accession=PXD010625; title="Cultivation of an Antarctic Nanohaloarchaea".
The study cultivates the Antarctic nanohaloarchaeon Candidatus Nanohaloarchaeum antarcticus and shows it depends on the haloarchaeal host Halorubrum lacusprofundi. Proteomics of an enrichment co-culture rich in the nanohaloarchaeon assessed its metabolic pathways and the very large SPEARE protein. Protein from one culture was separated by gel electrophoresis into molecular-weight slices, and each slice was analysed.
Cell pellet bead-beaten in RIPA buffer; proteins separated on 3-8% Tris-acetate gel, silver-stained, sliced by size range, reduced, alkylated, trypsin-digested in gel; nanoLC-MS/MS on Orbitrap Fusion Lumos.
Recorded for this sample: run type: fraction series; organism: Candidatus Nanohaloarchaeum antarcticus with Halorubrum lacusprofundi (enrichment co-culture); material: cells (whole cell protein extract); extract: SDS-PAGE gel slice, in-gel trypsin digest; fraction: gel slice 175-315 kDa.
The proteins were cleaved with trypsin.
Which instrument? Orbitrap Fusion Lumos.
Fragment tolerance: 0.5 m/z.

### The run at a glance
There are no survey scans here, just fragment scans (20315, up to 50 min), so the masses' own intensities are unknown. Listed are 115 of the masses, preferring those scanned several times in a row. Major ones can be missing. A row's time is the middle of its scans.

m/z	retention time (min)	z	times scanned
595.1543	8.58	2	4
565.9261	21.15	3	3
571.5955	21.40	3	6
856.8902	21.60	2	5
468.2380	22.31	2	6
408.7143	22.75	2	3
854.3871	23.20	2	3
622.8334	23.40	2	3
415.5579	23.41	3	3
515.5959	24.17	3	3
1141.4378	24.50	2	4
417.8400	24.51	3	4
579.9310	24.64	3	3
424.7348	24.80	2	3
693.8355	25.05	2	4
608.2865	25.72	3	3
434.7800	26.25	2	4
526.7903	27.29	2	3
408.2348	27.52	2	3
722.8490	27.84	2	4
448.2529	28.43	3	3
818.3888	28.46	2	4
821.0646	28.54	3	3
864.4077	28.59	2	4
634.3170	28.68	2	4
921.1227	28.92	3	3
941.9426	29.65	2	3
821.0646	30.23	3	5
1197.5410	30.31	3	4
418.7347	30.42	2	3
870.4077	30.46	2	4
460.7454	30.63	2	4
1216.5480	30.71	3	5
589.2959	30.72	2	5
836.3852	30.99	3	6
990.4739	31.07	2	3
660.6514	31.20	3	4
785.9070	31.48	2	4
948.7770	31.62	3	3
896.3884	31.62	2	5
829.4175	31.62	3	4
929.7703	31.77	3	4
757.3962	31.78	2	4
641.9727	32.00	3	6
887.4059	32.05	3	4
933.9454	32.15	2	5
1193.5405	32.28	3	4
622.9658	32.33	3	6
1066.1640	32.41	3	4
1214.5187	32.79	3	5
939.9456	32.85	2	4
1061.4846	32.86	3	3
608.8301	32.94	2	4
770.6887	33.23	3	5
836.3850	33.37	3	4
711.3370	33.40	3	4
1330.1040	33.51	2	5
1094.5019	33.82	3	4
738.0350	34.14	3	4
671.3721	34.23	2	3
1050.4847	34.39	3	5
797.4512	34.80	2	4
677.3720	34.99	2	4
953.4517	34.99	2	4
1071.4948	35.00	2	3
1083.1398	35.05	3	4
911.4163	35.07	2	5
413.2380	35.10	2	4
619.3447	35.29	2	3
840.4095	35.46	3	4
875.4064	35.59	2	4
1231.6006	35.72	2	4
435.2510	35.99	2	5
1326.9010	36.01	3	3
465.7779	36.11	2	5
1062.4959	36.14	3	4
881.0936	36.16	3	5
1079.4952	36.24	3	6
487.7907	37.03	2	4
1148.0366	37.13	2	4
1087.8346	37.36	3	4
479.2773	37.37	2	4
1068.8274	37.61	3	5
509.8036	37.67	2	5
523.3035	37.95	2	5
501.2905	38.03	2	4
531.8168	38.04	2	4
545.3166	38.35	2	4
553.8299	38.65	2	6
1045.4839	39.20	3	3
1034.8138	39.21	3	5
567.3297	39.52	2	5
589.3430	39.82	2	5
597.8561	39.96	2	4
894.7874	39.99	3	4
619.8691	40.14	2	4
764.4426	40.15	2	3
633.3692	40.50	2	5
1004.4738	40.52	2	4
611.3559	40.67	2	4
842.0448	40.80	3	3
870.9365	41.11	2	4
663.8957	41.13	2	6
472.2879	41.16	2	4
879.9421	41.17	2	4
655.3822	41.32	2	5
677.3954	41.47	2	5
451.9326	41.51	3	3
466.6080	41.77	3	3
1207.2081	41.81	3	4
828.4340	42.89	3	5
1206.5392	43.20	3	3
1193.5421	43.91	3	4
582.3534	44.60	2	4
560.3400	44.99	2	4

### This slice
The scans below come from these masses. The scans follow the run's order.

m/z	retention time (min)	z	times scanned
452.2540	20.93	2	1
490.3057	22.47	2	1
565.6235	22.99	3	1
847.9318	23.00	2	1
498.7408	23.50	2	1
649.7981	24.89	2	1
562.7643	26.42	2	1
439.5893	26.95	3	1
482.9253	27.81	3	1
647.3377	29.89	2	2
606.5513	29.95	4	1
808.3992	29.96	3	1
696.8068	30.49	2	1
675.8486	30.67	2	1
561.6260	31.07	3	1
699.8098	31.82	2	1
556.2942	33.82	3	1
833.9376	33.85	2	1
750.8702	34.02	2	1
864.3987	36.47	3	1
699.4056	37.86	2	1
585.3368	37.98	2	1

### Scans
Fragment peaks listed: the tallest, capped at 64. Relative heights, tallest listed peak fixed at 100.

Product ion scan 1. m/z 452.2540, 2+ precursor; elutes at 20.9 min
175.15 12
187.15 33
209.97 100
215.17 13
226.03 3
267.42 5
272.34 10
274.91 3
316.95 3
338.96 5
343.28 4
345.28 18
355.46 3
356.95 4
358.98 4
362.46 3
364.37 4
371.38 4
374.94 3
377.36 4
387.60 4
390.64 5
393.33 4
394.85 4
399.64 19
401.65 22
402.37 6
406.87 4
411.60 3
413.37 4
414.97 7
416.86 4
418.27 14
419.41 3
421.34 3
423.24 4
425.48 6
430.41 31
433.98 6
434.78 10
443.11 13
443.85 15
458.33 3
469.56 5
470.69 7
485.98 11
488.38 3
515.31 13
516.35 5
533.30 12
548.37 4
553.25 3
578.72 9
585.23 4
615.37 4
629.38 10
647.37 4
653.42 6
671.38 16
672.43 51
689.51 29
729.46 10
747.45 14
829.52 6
Fragment ions: y1 at 175.15, a2 at 187.15, b2 at 215.17, b3 at 272.34, a4 at 343.28, y6++ at 345.28, b4 at 371.38, y3 at 418.27, y3 isotope at 419.41, precursor-H2O++ at 443.11, a5 at 458.33, y4-H2O at 515.31, y4 at 533.30, y5-NH3 at 615.37, y6-H2O at 671.38, y6 at 689.51, b7 at 729.46
Best match: TLGVDSRR (prob. 0.90)

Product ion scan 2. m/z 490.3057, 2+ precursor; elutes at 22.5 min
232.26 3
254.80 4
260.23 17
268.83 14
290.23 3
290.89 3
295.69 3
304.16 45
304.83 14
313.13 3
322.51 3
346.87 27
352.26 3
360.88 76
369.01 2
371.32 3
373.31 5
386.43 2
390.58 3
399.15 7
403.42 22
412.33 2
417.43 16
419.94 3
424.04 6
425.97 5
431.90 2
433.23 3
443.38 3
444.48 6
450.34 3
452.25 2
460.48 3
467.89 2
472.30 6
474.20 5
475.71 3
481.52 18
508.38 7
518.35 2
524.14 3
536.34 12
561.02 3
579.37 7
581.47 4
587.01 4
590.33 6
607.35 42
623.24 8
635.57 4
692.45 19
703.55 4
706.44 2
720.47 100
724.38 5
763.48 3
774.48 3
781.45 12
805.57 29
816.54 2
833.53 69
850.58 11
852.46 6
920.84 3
Fragment ions: y2 at 260.23, b4++ at 268.83, b5++ at 304.16, y6-H2O++ at 346.87, b6++ at 360.88, a3 at 371.32, y3 at 373.31, y7-H2O++ at 403.42, b7++ at 417.43, precursor-H2O++ at 481.52, b4-H2O at 518.35, b4 at 536.34, a5 at 579.37, y5 at 581.47, b5-NH3 at 590.33, b5 at 607.35, y6-H2O or a6 at 692.45, b6 at 720.47, y7-H2O or a7 at 805.57, b7-NH3 at 816.54, b7 at 833.53
Best match: RLEHALIK (prob. 0.99)

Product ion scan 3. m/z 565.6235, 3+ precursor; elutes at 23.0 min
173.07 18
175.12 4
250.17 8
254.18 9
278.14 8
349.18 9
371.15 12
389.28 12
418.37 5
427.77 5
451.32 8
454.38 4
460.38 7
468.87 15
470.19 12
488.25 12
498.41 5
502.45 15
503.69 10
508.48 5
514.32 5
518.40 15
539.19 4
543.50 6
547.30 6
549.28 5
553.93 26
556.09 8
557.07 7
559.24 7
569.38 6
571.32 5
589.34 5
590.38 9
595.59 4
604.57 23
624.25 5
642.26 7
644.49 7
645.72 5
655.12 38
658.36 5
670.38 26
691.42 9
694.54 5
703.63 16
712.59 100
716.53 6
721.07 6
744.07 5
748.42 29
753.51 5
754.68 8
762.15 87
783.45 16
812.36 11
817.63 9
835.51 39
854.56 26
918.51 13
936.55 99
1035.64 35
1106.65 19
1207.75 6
Fragment ions: b2 at 173.07, y1 at 175.12, b3-H2O at 254.18, y8++ at 418.37, y9++ at 468.87, b5-H2O at 470.19, b5 at 488.25, y10++ at 518.40, y11++ at 553.93, b6-H2O at 571.32, b6 at 589.34, y5 at 590.38, y12++ at 604.57, y13++ at 655.12, y6 at 691.42, y14-H2O++ at 703.63, y14++ at 712.59, y7 at 748.42, y15++ at 762.15, y16++ at 812.36, y8 at 835.51, y9-H2O at 918.51, y9 at 936.55, y10 at 1035.64, y11 at 1106.65, y12 at 1207.75
Best match: ATVDTTAVTSGTGETKR (prob. 0.99)

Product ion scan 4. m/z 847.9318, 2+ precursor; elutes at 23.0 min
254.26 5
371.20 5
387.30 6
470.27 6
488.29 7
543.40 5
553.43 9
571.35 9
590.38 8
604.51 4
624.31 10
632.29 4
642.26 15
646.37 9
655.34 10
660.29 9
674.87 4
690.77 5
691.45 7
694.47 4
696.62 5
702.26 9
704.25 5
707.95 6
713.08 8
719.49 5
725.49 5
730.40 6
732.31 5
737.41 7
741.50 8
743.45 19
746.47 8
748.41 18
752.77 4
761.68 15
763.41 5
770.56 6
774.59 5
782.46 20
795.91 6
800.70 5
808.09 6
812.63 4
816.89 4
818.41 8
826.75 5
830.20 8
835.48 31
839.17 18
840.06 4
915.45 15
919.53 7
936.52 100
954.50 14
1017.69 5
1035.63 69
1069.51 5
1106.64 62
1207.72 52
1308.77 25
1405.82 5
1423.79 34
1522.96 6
Same neutral mass as scan 3, in a different charge state and at about the same time. Shared peaks include scan 3's y7, y8, y9, y10, y11, y12, y12++ and y16++.
Fragment ions: b3-H2O at 254.26, b5-H2O at 470.27, b5 at 488.29, b6-H2O at 571.35, y5 at 590.38, y12++ at 604.51, a7 at 632.29, b7-H2O at 642.26, b7 at 660.29, y6 at 691.45, y7-H2O at 730.40, b8-H2O at 741.50, y7 at 748.41, y16++ at 812.63, y8-NH3 at 818.41, y8 at 835.48, precursor-H2O++ at 839.17, y9 at 936.52, y10-H2O at 1017.69, y10 at 1035.63, y11 at 1106.64, y12 at 1207.72, y13 at 1308.77, y14-H2O at 1405.82, y14 at 1423.79, y15 at 1522.96
Best match: ATVDTTAVTSGTGETKR (prob. 0.99)

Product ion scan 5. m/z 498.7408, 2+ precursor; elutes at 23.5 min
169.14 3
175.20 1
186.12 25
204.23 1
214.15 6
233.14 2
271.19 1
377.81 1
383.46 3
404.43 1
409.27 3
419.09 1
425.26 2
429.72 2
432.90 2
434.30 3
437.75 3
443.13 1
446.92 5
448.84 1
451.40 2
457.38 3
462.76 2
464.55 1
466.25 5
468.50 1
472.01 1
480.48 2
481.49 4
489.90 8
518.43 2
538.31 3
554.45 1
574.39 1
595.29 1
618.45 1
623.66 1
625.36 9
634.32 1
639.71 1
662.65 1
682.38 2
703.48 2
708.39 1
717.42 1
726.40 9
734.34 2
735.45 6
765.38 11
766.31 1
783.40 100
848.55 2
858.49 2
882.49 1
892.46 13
Fragment ions: a2 at 186.12, b2 at 214.15, precursor-H2O++ at 489.90, y5 at 625.36, y6 at 726.40, b7 at 735.45, y7-H2O at 765.38, y7-H2O isotope at 766.31, y7 at 783.40
Best match: GRGTYAEDK (prob. 0.60)

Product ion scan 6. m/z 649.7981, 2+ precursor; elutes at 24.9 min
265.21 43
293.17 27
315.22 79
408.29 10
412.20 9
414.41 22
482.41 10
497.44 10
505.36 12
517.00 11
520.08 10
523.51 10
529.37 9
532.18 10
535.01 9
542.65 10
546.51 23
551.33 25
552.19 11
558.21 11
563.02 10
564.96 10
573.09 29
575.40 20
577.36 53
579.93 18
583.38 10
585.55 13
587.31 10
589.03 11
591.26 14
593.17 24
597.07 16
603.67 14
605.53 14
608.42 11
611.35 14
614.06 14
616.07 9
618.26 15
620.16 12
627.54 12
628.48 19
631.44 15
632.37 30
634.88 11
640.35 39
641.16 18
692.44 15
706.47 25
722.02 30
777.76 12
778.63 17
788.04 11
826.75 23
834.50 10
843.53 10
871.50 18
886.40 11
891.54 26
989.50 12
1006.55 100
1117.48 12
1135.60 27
Fragment ions: a2 at 265.21, b2 at 293.17, y3 at 315.22, b3 at 408.29, y4 at 414.41, y5 at 577.36, precursor-H2O++ at 640.35, y6 at 706.47, y7 at 834.50, y8 at 891.54, y9-NH3 at 989.50, y9 at 1006.55, y10 at 1135.60
Best match: YEDGQEYVPAK (prob. 0.99)

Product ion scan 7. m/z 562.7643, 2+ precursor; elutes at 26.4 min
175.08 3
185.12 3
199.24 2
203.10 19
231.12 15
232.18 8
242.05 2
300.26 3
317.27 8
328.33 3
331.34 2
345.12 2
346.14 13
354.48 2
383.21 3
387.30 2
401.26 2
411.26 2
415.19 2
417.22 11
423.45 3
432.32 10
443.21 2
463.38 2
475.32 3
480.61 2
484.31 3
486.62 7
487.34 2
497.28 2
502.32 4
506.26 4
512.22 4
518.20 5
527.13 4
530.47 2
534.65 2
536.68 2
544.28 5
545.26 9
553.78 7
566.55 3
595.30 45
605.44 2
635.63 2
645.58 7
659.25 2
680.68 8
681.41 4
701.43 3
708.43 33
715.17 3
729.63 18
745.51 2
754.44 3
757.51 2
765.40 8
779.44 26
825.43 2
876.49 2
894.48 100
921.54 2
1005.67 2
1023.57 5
Fragment ions: y1 at 175.08, a2 at 203.10, b2 at 231.12, y3-NH3 at 300.26, y3 at 317.27, b3 at 346.14, y4-NH3 at 415.19, b4 at 417.22, y4 at 432.32, a5 at 502.32, y5 at 595.30, y6 at 708.43, y7 at 779.44, y8-H2O at 876.49, y8 at 894.48, y9 at 1023.57
Best match: TEDALYDAAR (prob. 0.99)

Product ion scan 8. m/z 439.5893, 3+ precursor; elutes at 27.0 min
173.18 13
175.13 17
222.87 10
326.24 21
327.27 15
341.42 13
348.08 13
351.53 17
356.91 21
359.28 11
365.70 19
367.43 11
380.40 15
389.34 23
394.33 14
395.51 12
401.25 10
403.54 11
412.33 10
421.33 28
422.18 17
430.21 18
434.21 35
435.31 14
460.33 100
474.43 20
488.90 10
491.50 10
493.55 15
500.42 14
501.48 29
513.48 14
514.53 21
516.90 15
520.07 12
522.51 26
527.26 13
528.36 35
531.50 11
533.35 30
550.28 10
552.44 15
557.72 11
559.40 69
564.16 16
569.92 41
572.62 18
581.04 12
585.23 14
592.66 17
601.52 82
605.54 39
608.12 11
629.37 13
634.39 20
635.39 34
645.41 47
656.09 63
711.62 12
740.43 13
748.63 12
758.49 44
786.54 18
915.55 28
Fragment ions: b2 at 173.18, y1 at 175.13, y3 at 389.34, y4 at 460.33, y9++ at 522.51, y5 at 559.40, b6 at 645.41, b7-H2O at 740.43, b7 at 758.49, y7 at 786.54, y8 at 915.55
Best match: TATKENIVATLR (prob. 0.99)

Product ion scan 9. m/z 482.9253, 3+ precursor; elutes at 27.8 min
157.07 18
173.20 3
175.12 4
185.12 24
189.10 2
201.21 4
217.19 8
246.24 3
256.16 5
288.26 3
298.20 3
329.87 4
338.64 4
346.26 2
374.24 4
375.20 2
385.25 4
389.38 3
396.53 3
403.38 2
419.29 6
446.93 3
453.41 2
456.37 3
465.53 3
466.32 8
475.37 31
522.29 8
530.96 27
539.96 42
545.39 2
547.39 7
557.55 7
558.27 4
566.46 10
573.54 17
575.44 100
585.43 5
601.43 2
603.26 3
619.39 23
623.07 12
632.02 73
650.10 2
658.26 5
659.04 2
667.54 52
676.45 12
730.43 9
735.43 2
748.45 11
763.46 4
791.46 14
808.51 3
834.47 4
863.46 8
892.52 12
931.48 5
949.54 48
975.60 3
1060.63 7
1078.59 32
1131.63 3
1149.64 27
Fragment ions: y1-H2O or a2 at 157.07, y1 at 175.12, b2 at 185.12, y2 at 288.26, y3 at 419.29, y7++ at 446.93, y8++ at 475.37, y9-H2O++ at 530.96, y9++ at 539.96, y4 at 547.39, y10-H2O++ at 566.46, y10++ at 575.44, y11-H2O++ at 623.07, y11++ at 632.02, y12++ at 667.54, y5 at 676.45, y6 at 791.46, y7 at 892.52, y8-H2O at 931.48, y8 at 949.54, y9 at 1078.59, y10 at 1149.64
Best match: IALAEGTDEKMIR (prob. 0.99)

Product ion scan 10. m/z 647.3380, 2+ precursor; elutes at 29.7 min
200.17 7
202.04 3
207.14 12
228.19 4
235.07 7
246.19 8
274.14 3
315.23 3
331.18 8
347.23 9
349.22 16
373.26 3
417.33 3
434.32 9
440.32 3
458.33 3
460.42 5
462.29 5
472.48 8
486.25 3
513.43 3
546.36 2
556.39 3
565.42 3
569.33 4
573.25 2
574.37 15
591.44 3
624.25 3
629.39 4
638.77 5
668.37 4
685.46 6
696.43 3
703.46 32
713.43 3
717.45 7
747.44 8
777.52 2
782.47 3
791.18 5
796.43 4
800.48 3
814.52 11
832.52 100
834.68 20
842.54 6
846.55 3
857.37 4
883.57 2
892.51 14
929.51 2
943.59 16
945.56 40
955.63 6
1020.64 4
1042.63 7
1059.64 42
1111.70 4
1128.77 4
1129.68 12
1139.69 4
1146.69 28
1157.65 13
Fragment ions: a2 at 207.14, y2-H2O at 228.19, b2 at 235.07, y2 at 246.19, b3-H2O at 331.18, y3 at 347.23, b3 at 349.22, a4 at 434.32, y4 at 460.42, b4 at 462.29, y5-H2O at 556.39, b5-H2O at 573.25, y5 at 574.37, b5 at 591.44, y6-H2O at 685.46, y6 at 703.46, y7-H2O at 814.52, y7 at 832.52, b8-H2O at 929.51, y8 at 945.56, y9-NH3 at 1042.63, y9 at 1059.64, y10-NH3 or b10-H2O at 1129.68, y10 at 1146.69
Best match: FSNIEENITVK (prob. 0.99)

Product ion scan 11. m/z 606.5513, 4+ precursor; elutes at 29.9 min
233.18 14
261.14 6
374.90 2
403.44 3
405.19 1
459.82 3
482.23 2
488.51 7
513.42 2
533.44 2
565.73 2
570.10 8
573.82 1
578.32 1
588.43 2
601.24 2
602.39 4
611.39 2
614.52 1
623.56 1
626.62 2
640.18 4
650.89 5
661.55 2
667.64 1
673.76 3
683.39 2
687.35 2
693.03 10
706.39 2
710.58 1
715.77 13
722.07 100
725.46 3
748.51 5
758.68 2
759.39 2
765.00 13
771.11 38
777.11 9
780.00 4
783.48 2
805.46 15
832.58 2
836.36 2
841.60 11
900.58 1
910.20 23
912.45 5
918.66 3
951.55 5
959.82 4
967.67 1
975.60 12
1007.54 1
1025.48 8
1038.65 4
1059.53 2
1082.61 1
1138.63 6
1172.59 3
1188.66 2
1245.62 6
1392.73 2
Fragment ions: a2 at 233.18, b2 at 261.14, y7++ at 403.44, y8++ at 459.82, y9++ at 488.51, y4 at 533.44, y10++ at 570.10, y11++ at 626.62, y17+++ at 640.18, y19+++ at 693.03, b13-H2O++ or y20-H2O+++ at 715.77, y20+++ at 722.07, y21-H2O+++ at 765.00, y21+++ at 771.11, y14++ at 777.11, y7 at 805.46, y15-H2O++ at 832.58, y15++ at 841.60, y16++ at 910.20, y8 at 918.66, y9 at 975.60, b10-H2O at 1025.48, y19++ at 1038.65, y10 at 1138.63, b11 at 1172.59
Best match: LFSGTVHEGDELYGIGSQKTER (prob. 0.99)

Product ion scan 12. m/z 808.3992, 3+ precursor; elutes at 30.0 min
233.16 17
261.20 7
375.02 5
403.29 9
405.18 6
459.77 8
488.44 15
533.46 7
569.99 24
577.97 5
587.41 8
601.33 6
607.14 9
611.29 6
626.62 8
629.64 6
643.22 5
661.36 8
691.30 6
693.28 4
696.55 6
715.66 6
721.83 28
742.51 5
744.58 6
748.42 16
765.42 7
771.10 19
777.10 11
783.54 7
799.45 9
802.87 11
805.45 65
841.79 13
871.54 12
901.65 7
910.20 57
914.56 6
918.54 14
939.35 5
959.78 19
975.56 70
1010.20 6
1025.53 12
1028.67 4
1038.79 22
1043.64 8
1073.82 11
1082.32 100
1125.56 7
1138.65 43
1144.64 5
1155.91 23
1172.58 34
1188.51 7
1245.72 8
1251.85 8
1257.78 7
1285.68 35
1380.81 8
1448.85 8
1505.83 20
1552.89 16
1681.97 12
Same neutral mass as scan 11, at another charge and at about the same time. Shared peaks include scan 11's y10++, y11++, y14++, y15++, y16++, y19++, y20+++ and y21+++.
Fragment ions: a2 at 233.16, b2 at 261.20, y6++ at 375.02, y7++ at 403.29, y8++ at 459.77, y9++ or b5-H2O at 488.44, y4 at 533.46, y10++ at 569.99, b11-H2O++ at 577.97, b6-H2O at 587.41, y16+++ at 607.14, y11++ at 626.62, y5 at 661.36, y20+++ at 721.83, b7 at 742.51, y6 at 748.42, y21+++ at 771.10, y14++ at 777.10, y7 at 805.45, y15++ at 841.79, b8 at 871.54, y16++ at 910.20, y8 at 918.54, y17++ at 959.78, y9 at 975.56, b10-H2O at 1025.53, y19++ at 1038.79, b10 at 1043.64, y20++ at 1082.32, y10 at 1138.65, y21++ at 1155.91, b11 at 1172.58, y11 at 1251.85, b12 at 1285.68, y12 at 1380.81, b13 at 1448.85, b14 at 1505.83, y14 at 1552.89, y15 at 1681.97
Best match: LFSGTVHEGDELYGIGSQKTER (prob. 0.99)

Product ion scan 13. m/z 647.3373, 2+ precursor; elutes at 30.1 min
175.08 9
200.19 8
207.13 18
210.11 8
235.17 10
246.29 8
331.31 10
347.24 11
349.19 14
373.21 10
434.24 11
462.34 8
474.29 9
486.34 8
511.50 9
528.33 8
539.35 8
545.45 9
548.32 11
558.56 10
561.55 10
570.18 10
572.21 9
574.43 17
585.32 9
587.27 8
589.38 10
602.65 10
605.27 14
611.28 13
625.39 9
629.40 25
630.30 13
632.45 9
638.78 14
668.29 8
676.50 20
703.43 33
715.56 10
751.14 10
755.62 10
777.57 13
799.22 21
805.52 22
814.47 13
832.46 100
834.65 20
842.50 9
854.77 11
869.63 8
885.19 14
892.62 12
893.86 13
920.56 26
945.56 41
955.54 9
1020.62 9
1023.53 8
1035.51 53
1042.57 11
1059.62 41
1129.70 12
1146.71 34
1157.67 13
Same precursor as scan 10 and at about the same time. Shared peaks include scan 10's y2, y3, y5, y6, y7, y8, y9 and y10.
Fragment ions: a2 at 207.13, b2 at 235.17, y2 at 246.29, y3 at 347.24, b3 at 349.19, a4 at 434.24, b4 at 462.34, y5 at 574.43, y6 at 703.43, y7-H2O at 814.47, y7 at 832.46, y8 at 945.56, y9-NH3 at 1042.57, y9 at 1059.62, y10 at 1146.71
Best match: FSNIEENITVK (prob. 0.99)

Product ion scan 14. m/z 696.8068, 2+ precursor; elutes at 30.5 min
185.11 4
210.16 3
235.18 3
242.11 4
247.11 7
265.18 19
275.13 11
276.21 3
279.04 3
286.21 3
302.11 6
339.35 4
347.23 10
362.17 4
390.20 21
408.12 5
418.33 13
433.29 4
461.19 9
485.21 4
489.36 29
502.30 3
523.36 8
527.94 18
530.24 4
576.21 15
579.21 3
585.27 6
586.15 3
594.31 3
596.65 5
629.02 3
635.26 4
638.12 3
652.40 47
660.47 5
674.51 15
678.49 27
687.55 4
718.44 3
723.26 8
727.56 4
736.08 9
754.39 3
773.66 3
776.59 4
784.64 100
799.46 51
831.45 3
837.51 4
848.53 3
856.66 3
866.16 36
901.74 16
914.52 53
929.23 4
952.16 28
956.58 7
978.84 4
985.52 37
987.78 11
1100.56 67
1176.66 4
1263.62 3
Fragment ions: a2 at 265.18, b2-H2O at 275.13, y3 at 347.23, b3-H2O at 390.20, b3 at 408.12, y4 at 418.33, b4-H2O at 461.19, y5 at 489.36, b5-H2O at 576.21, b5 at 594.31, y6 at 652.40, b6-H2O at 723.26, y7 at 799.46, y8 at 914.52, y9 at 985.52, y10 at 1100.56, y11 at 1263.62
Best match: EYDADFYAAATR (prob. 0.99)

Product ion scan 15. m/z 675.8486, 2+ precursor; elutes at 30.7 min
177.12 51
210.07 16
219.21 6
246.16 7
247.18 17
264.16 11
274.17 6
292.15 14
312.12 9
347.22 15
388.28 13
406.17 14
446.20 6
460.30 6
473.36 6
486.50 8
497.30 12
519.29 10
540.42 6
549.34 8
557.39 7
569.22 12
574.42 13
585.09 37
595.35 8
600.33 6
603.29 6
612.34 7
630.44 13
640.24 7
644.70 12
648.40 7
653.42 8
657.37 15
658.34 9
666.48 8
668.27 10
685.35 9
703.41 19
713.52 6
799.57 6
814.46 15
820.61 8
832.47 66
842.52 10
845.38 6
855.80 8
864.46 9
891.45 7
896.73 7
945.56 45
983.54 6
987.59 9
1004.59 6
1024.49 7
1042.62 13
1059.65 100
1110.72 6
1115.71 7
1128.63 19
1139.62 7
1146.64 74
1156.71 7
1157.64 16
Relative to scan 10, the neutral mass is about 57.02 Da heavier. Recurring here: that scan's y3, y4, y5, y6, y7, y8, y9 and y10. Shifted by that mass: scan 10's b2 to 292.15, b3 to 406.17, b4 to 519.29, b5 to 648.40.
Fragment ions: a1 at 177.12, y2 at 246.16, a2 at 264.16, b2-H2O at 274.17, b2 at 292.15, y3 at 347.22, b3-H2O at 388.28, b3 at 406.17, y4 at 460.30, y8++ at 473.36, b4 at 519.29, y5-NH3 at 557.39, y5 at 574.42, b5 at 648.40, y6-H2O at 685.35, y6 at 703.41, y7-H2O at 814.46, y7 at 832.47, b7 at 891.45, y8 at 945.56, b8 at 1004.59, y9-NH3 at 1042.62, y9 at 1059.65, y10-H2O at 1128.63, y10 at 1146.64
Best match: (+57.02)-FSNIEENITVK (prob. 0.85)

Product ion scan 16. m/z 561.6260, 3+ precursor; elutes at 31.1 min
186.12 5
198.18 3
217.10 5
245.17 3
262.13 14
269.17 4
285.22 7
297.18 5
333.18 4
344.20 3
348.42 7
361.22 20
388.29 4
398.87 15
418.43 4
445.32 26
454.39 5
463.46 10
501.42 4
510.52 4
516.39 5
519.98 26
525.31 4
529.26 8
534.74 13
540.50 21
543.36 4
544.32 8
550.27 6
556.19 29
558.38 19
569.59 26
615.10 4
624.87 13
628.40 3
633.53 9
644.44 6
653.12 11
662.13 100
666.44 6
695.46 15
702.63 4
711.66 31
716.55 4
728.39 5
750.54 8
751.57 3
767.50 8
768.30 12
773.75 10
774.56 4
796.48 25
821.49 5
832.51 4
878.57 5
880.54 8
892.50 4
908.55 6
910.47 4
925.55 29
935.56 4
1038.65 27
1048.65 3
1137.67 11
Fragment ions: b2-NH3 at 245.17, b2 at 262.13, a3 at 333.18, b3-NH3 at 344.20, b3 at 361.22, y4 at 388.29, y8++ at 398.87, y5 at 445.32, y9++ at 463.46, y10++ at 519.98, b5-NH3 at 529.26, y6 at 558.38, y11++ at 569.59, b6-NH3 at 628.40, y12++ at 633.53, y13-H2O++ at 653.12, y13++ at 662.13, y7 at 695.46, y14++ at 711.66, y15++ at 768.30, y8 at 796.48, y9-NH3 at 908.55, y9 at 925.55, y10 at 1038.65, y11 at 1137.67
Best match: M(+15.99)NVGQVLETHLGAAAR (prob. 0.99)

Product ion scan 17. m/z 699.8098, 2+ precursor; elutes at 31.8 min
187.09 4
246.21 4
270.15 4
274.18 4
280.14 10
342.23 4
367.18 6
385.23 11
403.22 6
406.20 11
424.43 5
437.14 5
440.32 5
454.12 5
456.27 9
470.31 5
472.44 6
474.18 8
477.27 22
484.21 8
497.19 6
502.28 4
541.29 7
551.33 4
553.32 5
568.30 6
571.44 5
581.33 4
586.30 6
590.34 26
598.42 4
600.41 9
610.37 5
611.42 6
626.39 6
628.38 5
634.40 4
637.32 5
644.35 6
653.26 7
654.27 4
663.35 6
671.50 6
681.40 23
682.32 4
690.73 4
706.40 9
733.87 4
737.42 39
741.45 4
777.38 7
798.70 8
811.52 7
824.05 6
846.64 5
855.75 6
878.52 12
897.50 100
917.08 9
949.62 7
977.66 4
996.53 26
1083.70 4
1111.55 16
Fragment ions: b2 at 187.09, y2 at 246.21, b3-H2O at 270.15, b4-H2O at 385.23, b4 at 403.22, y3 at 406.20, a5 at 474.18, y4 at 477.27, b5-H2O at 484.21, b5 at 502.28, y5 at 590.34, b6-H2O at 644.35, y6 at 737.42, y7 at 897.50, y8 at 996.53, y9 at 1111.55
Best match: EGTDVC(+57.02)FLAC(+57.02)AR (prob. 0.99)

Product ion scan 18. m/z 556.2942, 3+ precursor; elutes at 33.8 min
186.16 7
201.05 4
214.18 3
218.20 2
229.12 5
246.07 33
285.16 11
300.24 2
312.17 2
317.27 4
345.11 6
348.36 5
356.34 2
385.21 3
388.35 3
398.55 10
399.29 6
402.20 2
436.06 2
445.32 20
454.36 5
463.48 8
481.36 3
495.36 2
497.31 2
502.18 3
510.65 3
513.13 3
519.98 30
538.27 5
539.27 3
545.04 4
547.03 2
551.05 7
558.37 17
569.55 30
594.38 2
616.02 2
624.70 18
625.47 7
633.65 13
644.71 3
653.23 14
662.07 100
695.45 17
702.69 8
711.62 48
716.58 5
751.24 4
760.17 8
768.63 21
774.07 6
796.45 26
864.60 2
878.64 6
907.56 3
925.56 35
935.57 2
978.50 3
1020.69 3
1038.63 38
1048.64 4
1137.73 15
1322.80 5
Compared with scan 16, the neutral mass is about 16.00 Da lighter. The peaks in common include that scan's y9++, y10, y10++, y11, y11++, y12++, y13++ and y15++. Moved by the same mass: scan 16's b3 to 345.11.
Fragment ions: a2 at 218.20, b2 or y2 at 246.07, y3-NH3 at 300.24, b3 at 345.11, y7++ at 348.36, b4-NH3 at 385.21, y4 at 388.35, y8++ at 398.55, b4 at 402.20, y5 at 445.32, y9++ at 463.48, y10++ at 519.98, y6 at 558.37, y11++ at 569.55, y12-H2O++ or y12-NH3++ at 624.70, y12++ at 633.65, y13-H2O++ or y13-NH3++ at 653.23, y13++ at 662.07, y7 at 695.45, b14-H2O++ or y14-H2O++ at 702.69, y14++ or b14++ at 711.62, y15++ at 768.63, y8 at 796.45, y9-H2O at 907.56, y9 at 925.56, y10 at 1038.63, y11 at 1137.73, y13 at 1322.80
Best match: MNVGQVLETHLGAAAR (prob. 0.99)

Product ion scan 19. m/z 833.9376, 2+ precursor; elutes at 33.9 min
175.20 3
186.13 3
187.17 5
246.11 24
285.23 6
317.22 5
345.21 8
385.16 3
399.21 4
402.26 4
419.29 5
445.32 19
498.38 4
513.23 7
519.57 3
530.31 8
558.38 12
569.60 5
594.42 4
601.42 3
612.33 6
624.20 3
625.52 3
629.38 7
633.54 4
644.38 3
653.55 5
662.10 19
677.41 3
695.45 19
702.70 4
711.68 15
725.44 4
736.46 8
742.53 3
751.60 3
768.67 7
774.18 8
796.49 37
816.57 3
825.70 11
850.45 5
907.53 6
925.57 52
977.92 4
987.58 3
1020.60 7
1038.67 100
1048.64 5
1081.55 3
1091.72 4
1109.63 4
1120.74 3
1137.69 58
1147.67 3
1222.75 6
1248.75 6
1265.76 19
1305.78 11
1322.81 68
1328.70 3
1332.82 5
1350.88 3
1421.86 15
Same neutral mass as scan 18, in a different charge state and at about the same time. The peaks in common include scan 18's y8, y9, y10, y11, y12++, y13, y13++ and y15++.
Fragment ions: y1 at 175.20, b2 at 246.11, b3 at 345.21, b4-NH3 at 385.16, b4 at 402.26, y5 at 445.32, b5-NH3 at 513.23, b5 at 530.31, y6 at 558.38, a6 at 601.42, b6-NH3 at 612.33, b6 at 629.38, y12++ at 633.54, y13++ at 662.10, y7-H2O at 677.41, y7 at 695.45, y14++ or b14++ at 711.68, b7-NH3 at 725.44, b7 at 742.53, y15++ at 768.67, y8 at 796.49, precursor-NH3++ at 825.70, y9-H2O at 907.53, y9 at 925.57, y10-H2O at 1020.60, y10 at 1038.67, b10-H2O at 1091.72, b10 at 1109.63, y11-NH3 at 1120.74, y11 at 1137.69, b11 at 1222.75, y12-NH3 at 1248.75, y12 at 1265.76, y13-NH3 at 1305.78, y13 at 1322.81, b13-H2O at 1332.82, b13 at 1350.88, y14 at 1421.86
Best match: MNVGQVLETHLGAAAR (prob. 0.99)

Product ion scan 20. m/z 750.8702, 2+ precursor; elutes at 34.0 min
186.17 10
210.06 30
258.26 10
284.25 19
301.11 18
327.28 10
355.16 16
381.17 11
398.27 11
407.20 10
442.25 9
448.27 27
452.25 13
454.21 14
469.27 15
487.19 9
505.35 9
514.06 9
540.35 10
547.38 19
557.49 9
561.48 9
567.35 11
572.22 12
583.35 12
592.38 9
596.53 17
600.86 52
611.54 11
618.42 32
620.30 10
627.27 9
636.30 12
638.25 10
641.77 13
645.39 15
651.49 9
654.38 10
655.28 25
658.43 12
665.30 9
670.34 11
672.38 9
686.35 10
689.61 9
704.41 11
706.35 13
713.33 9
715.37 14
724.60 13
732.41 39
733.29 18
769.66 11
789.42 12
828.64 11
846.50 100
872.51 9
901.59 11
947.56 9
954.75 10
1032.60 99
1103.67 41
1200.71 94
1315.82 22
Fragment ions: b2 at 186.17, b3-NH3 at 284.25, b3 at 301.11, b4-NH3 at 381.17, b4 at 398.27, y4 at 448.27, b5-NH3 at 452.25, b5 at 469.27, y5 at 547.38, y11++ at 600.86, y6 at 618.42, a6 at 627.27, b6-NH3 at 638.25, b6 at 655.28, y12++ at 658.43, y8 at 846.50, y9 at 1032.60, y10 at 1103.67, y11 at 1200.71, y12 at 1315.82
Best match: ANDPAWVEAVTEAK (prob. 0.99)

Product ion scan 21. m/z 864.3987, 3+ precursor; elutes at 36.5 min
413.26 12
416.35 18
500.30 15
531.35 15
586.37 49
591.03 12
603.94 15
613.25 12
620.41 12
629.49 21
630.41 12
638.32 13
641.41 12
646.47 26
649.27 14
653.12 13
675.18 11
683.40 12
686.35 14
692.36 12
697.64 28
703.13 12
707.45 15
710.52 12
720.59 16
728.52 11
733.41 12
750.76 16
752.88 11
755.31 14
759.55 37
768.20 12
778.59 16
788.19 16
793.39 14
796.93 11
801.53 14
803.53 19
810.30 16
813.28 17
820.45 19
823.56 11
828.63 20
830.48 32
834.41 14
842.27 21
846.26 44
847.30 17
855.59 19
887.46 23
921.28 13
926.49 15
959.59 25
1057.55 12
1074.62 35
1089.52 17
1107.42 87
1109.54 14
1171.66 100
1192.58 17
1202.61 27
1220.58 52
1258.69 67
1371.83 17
Fragment ions: y4 at 416.35, y5 at 531.35, y11++ at 586.37, y6 at 646.47, y13++ at 686.35, y7 or b15++ at 759.55, y8 at 830.48, y9 at 959.59, y10-NH3 at 1057.55, y10 at 1074.62, b11 at 1107.42, y11 at 1171.66, b12 at 1220.58, y12 at 1258.69, y13 at 1371.83
Best match: YGPGMGQDDADIISPDEAIDDGLVK (prob. 0.99)

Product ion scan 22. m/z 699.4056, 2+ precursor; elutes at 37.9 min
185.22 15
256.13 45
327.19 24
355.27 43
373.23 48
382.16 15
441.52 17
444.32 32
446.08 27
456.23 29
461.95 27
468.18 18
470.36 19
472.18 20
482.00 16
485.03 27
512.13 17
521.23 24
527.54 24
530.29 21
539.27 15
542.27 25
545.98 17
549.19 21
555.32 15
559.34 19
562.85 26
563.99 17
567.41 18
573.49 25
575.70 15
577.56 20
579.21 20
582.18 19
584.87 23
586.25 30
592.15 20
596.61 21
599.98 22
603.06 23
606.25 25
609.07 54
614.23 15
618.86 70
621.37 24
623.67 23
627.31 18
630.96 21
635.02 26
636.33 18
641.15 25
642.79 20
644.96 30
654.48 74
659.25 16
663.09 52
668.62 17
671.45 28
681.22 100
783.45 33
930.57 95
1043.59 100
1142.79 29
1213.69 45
Fragment ions: b2 at 185.22, b3 at 256.13, a4 at 327.19, b4 at 355.27, y3 at 373.23, y4 at 444.32, y6 at 654.48, y7 at 783.45, y8 at 930.57, y9 at 1043.59, y10 at 1142.79, y11 at 1213.69
Best match: AIAVLFEPIAPEK (prob. 0.99)

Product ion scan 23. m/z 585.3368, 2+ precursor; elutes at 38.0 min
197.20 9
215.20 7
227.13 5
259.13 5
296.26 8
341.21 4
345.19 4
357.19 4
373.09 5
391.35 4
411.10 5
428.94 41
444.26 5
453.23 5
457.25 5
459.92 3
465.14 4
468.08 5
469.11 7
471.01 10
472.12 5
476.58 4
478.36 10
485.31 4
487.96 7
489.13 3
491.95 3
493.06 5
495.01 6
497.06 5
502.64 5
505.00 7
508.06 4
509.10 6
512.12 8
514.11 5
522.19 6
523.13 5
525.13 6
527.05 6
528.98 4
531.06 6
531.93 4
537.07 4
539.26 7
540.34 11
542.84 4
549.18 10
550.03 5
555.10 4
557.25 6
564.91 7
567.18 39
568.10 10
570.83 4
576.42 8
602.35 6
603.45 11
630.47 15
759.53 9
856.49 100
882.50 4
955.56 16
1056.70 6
Fragment ions: b2-H2O at 197.20, b3-H2O at 296.26, y3 at 345.19, y7++ at 428.94, y4 at 444.26, y8++ at 478.36, b5 at 540.34, precursor-H2O++ at 576.42, y5 at 630.47, y6 at 759.53, y7 at 856.49, y8 at 955.56, y9 at 1056.70
Best match: LTVPEWVLGR (prob. 0.98)

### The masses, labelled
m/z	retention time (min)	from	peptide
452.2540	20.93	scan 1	TLGVDSRR
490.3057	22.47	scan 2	RLEHALIK
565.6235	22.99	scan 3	ATVDTTAVTSGTGETKR
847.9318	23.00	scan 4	ATVDTTAVTSGTGETKR
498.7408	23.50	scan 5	GRGTYAEDK (uncertain)
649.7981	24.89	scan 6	YEDGQEYVPAK
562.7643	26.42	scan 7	TEDALYDAAR
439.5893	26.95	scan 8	TATKENIVATLR
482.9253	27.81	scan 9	IALAEGTDEKMIR
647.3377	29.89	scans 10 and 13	FSNIEENITVK
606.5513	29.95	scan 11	LFSGTVHEGDELYGIGSQKTER
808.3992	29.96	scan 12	LFSGTVHEGDELYGIGSQKTER
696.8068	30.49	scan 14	EYDADFYAAATR
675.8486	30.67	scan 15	(+57.02)-FSNIEENITVK
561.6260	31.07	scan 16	M(+15.99)NVGQVLETHLGAAAR
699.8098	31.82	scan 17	EGTDVC(+57.02)FLAC(+57.02)AR
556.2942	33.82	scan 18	MNVGQVLETHLGAAAR
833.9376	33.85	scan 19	MNVGQVLETHLGAAAR
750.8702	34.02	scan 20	ANDPAWVEAVTEAK
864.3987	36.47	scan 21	YGPGMGQDDADIISPDEAIDDGLVK
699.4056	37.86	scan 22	AIAVLFEPIAPEK
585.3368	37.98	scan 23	LTVPEWVLGR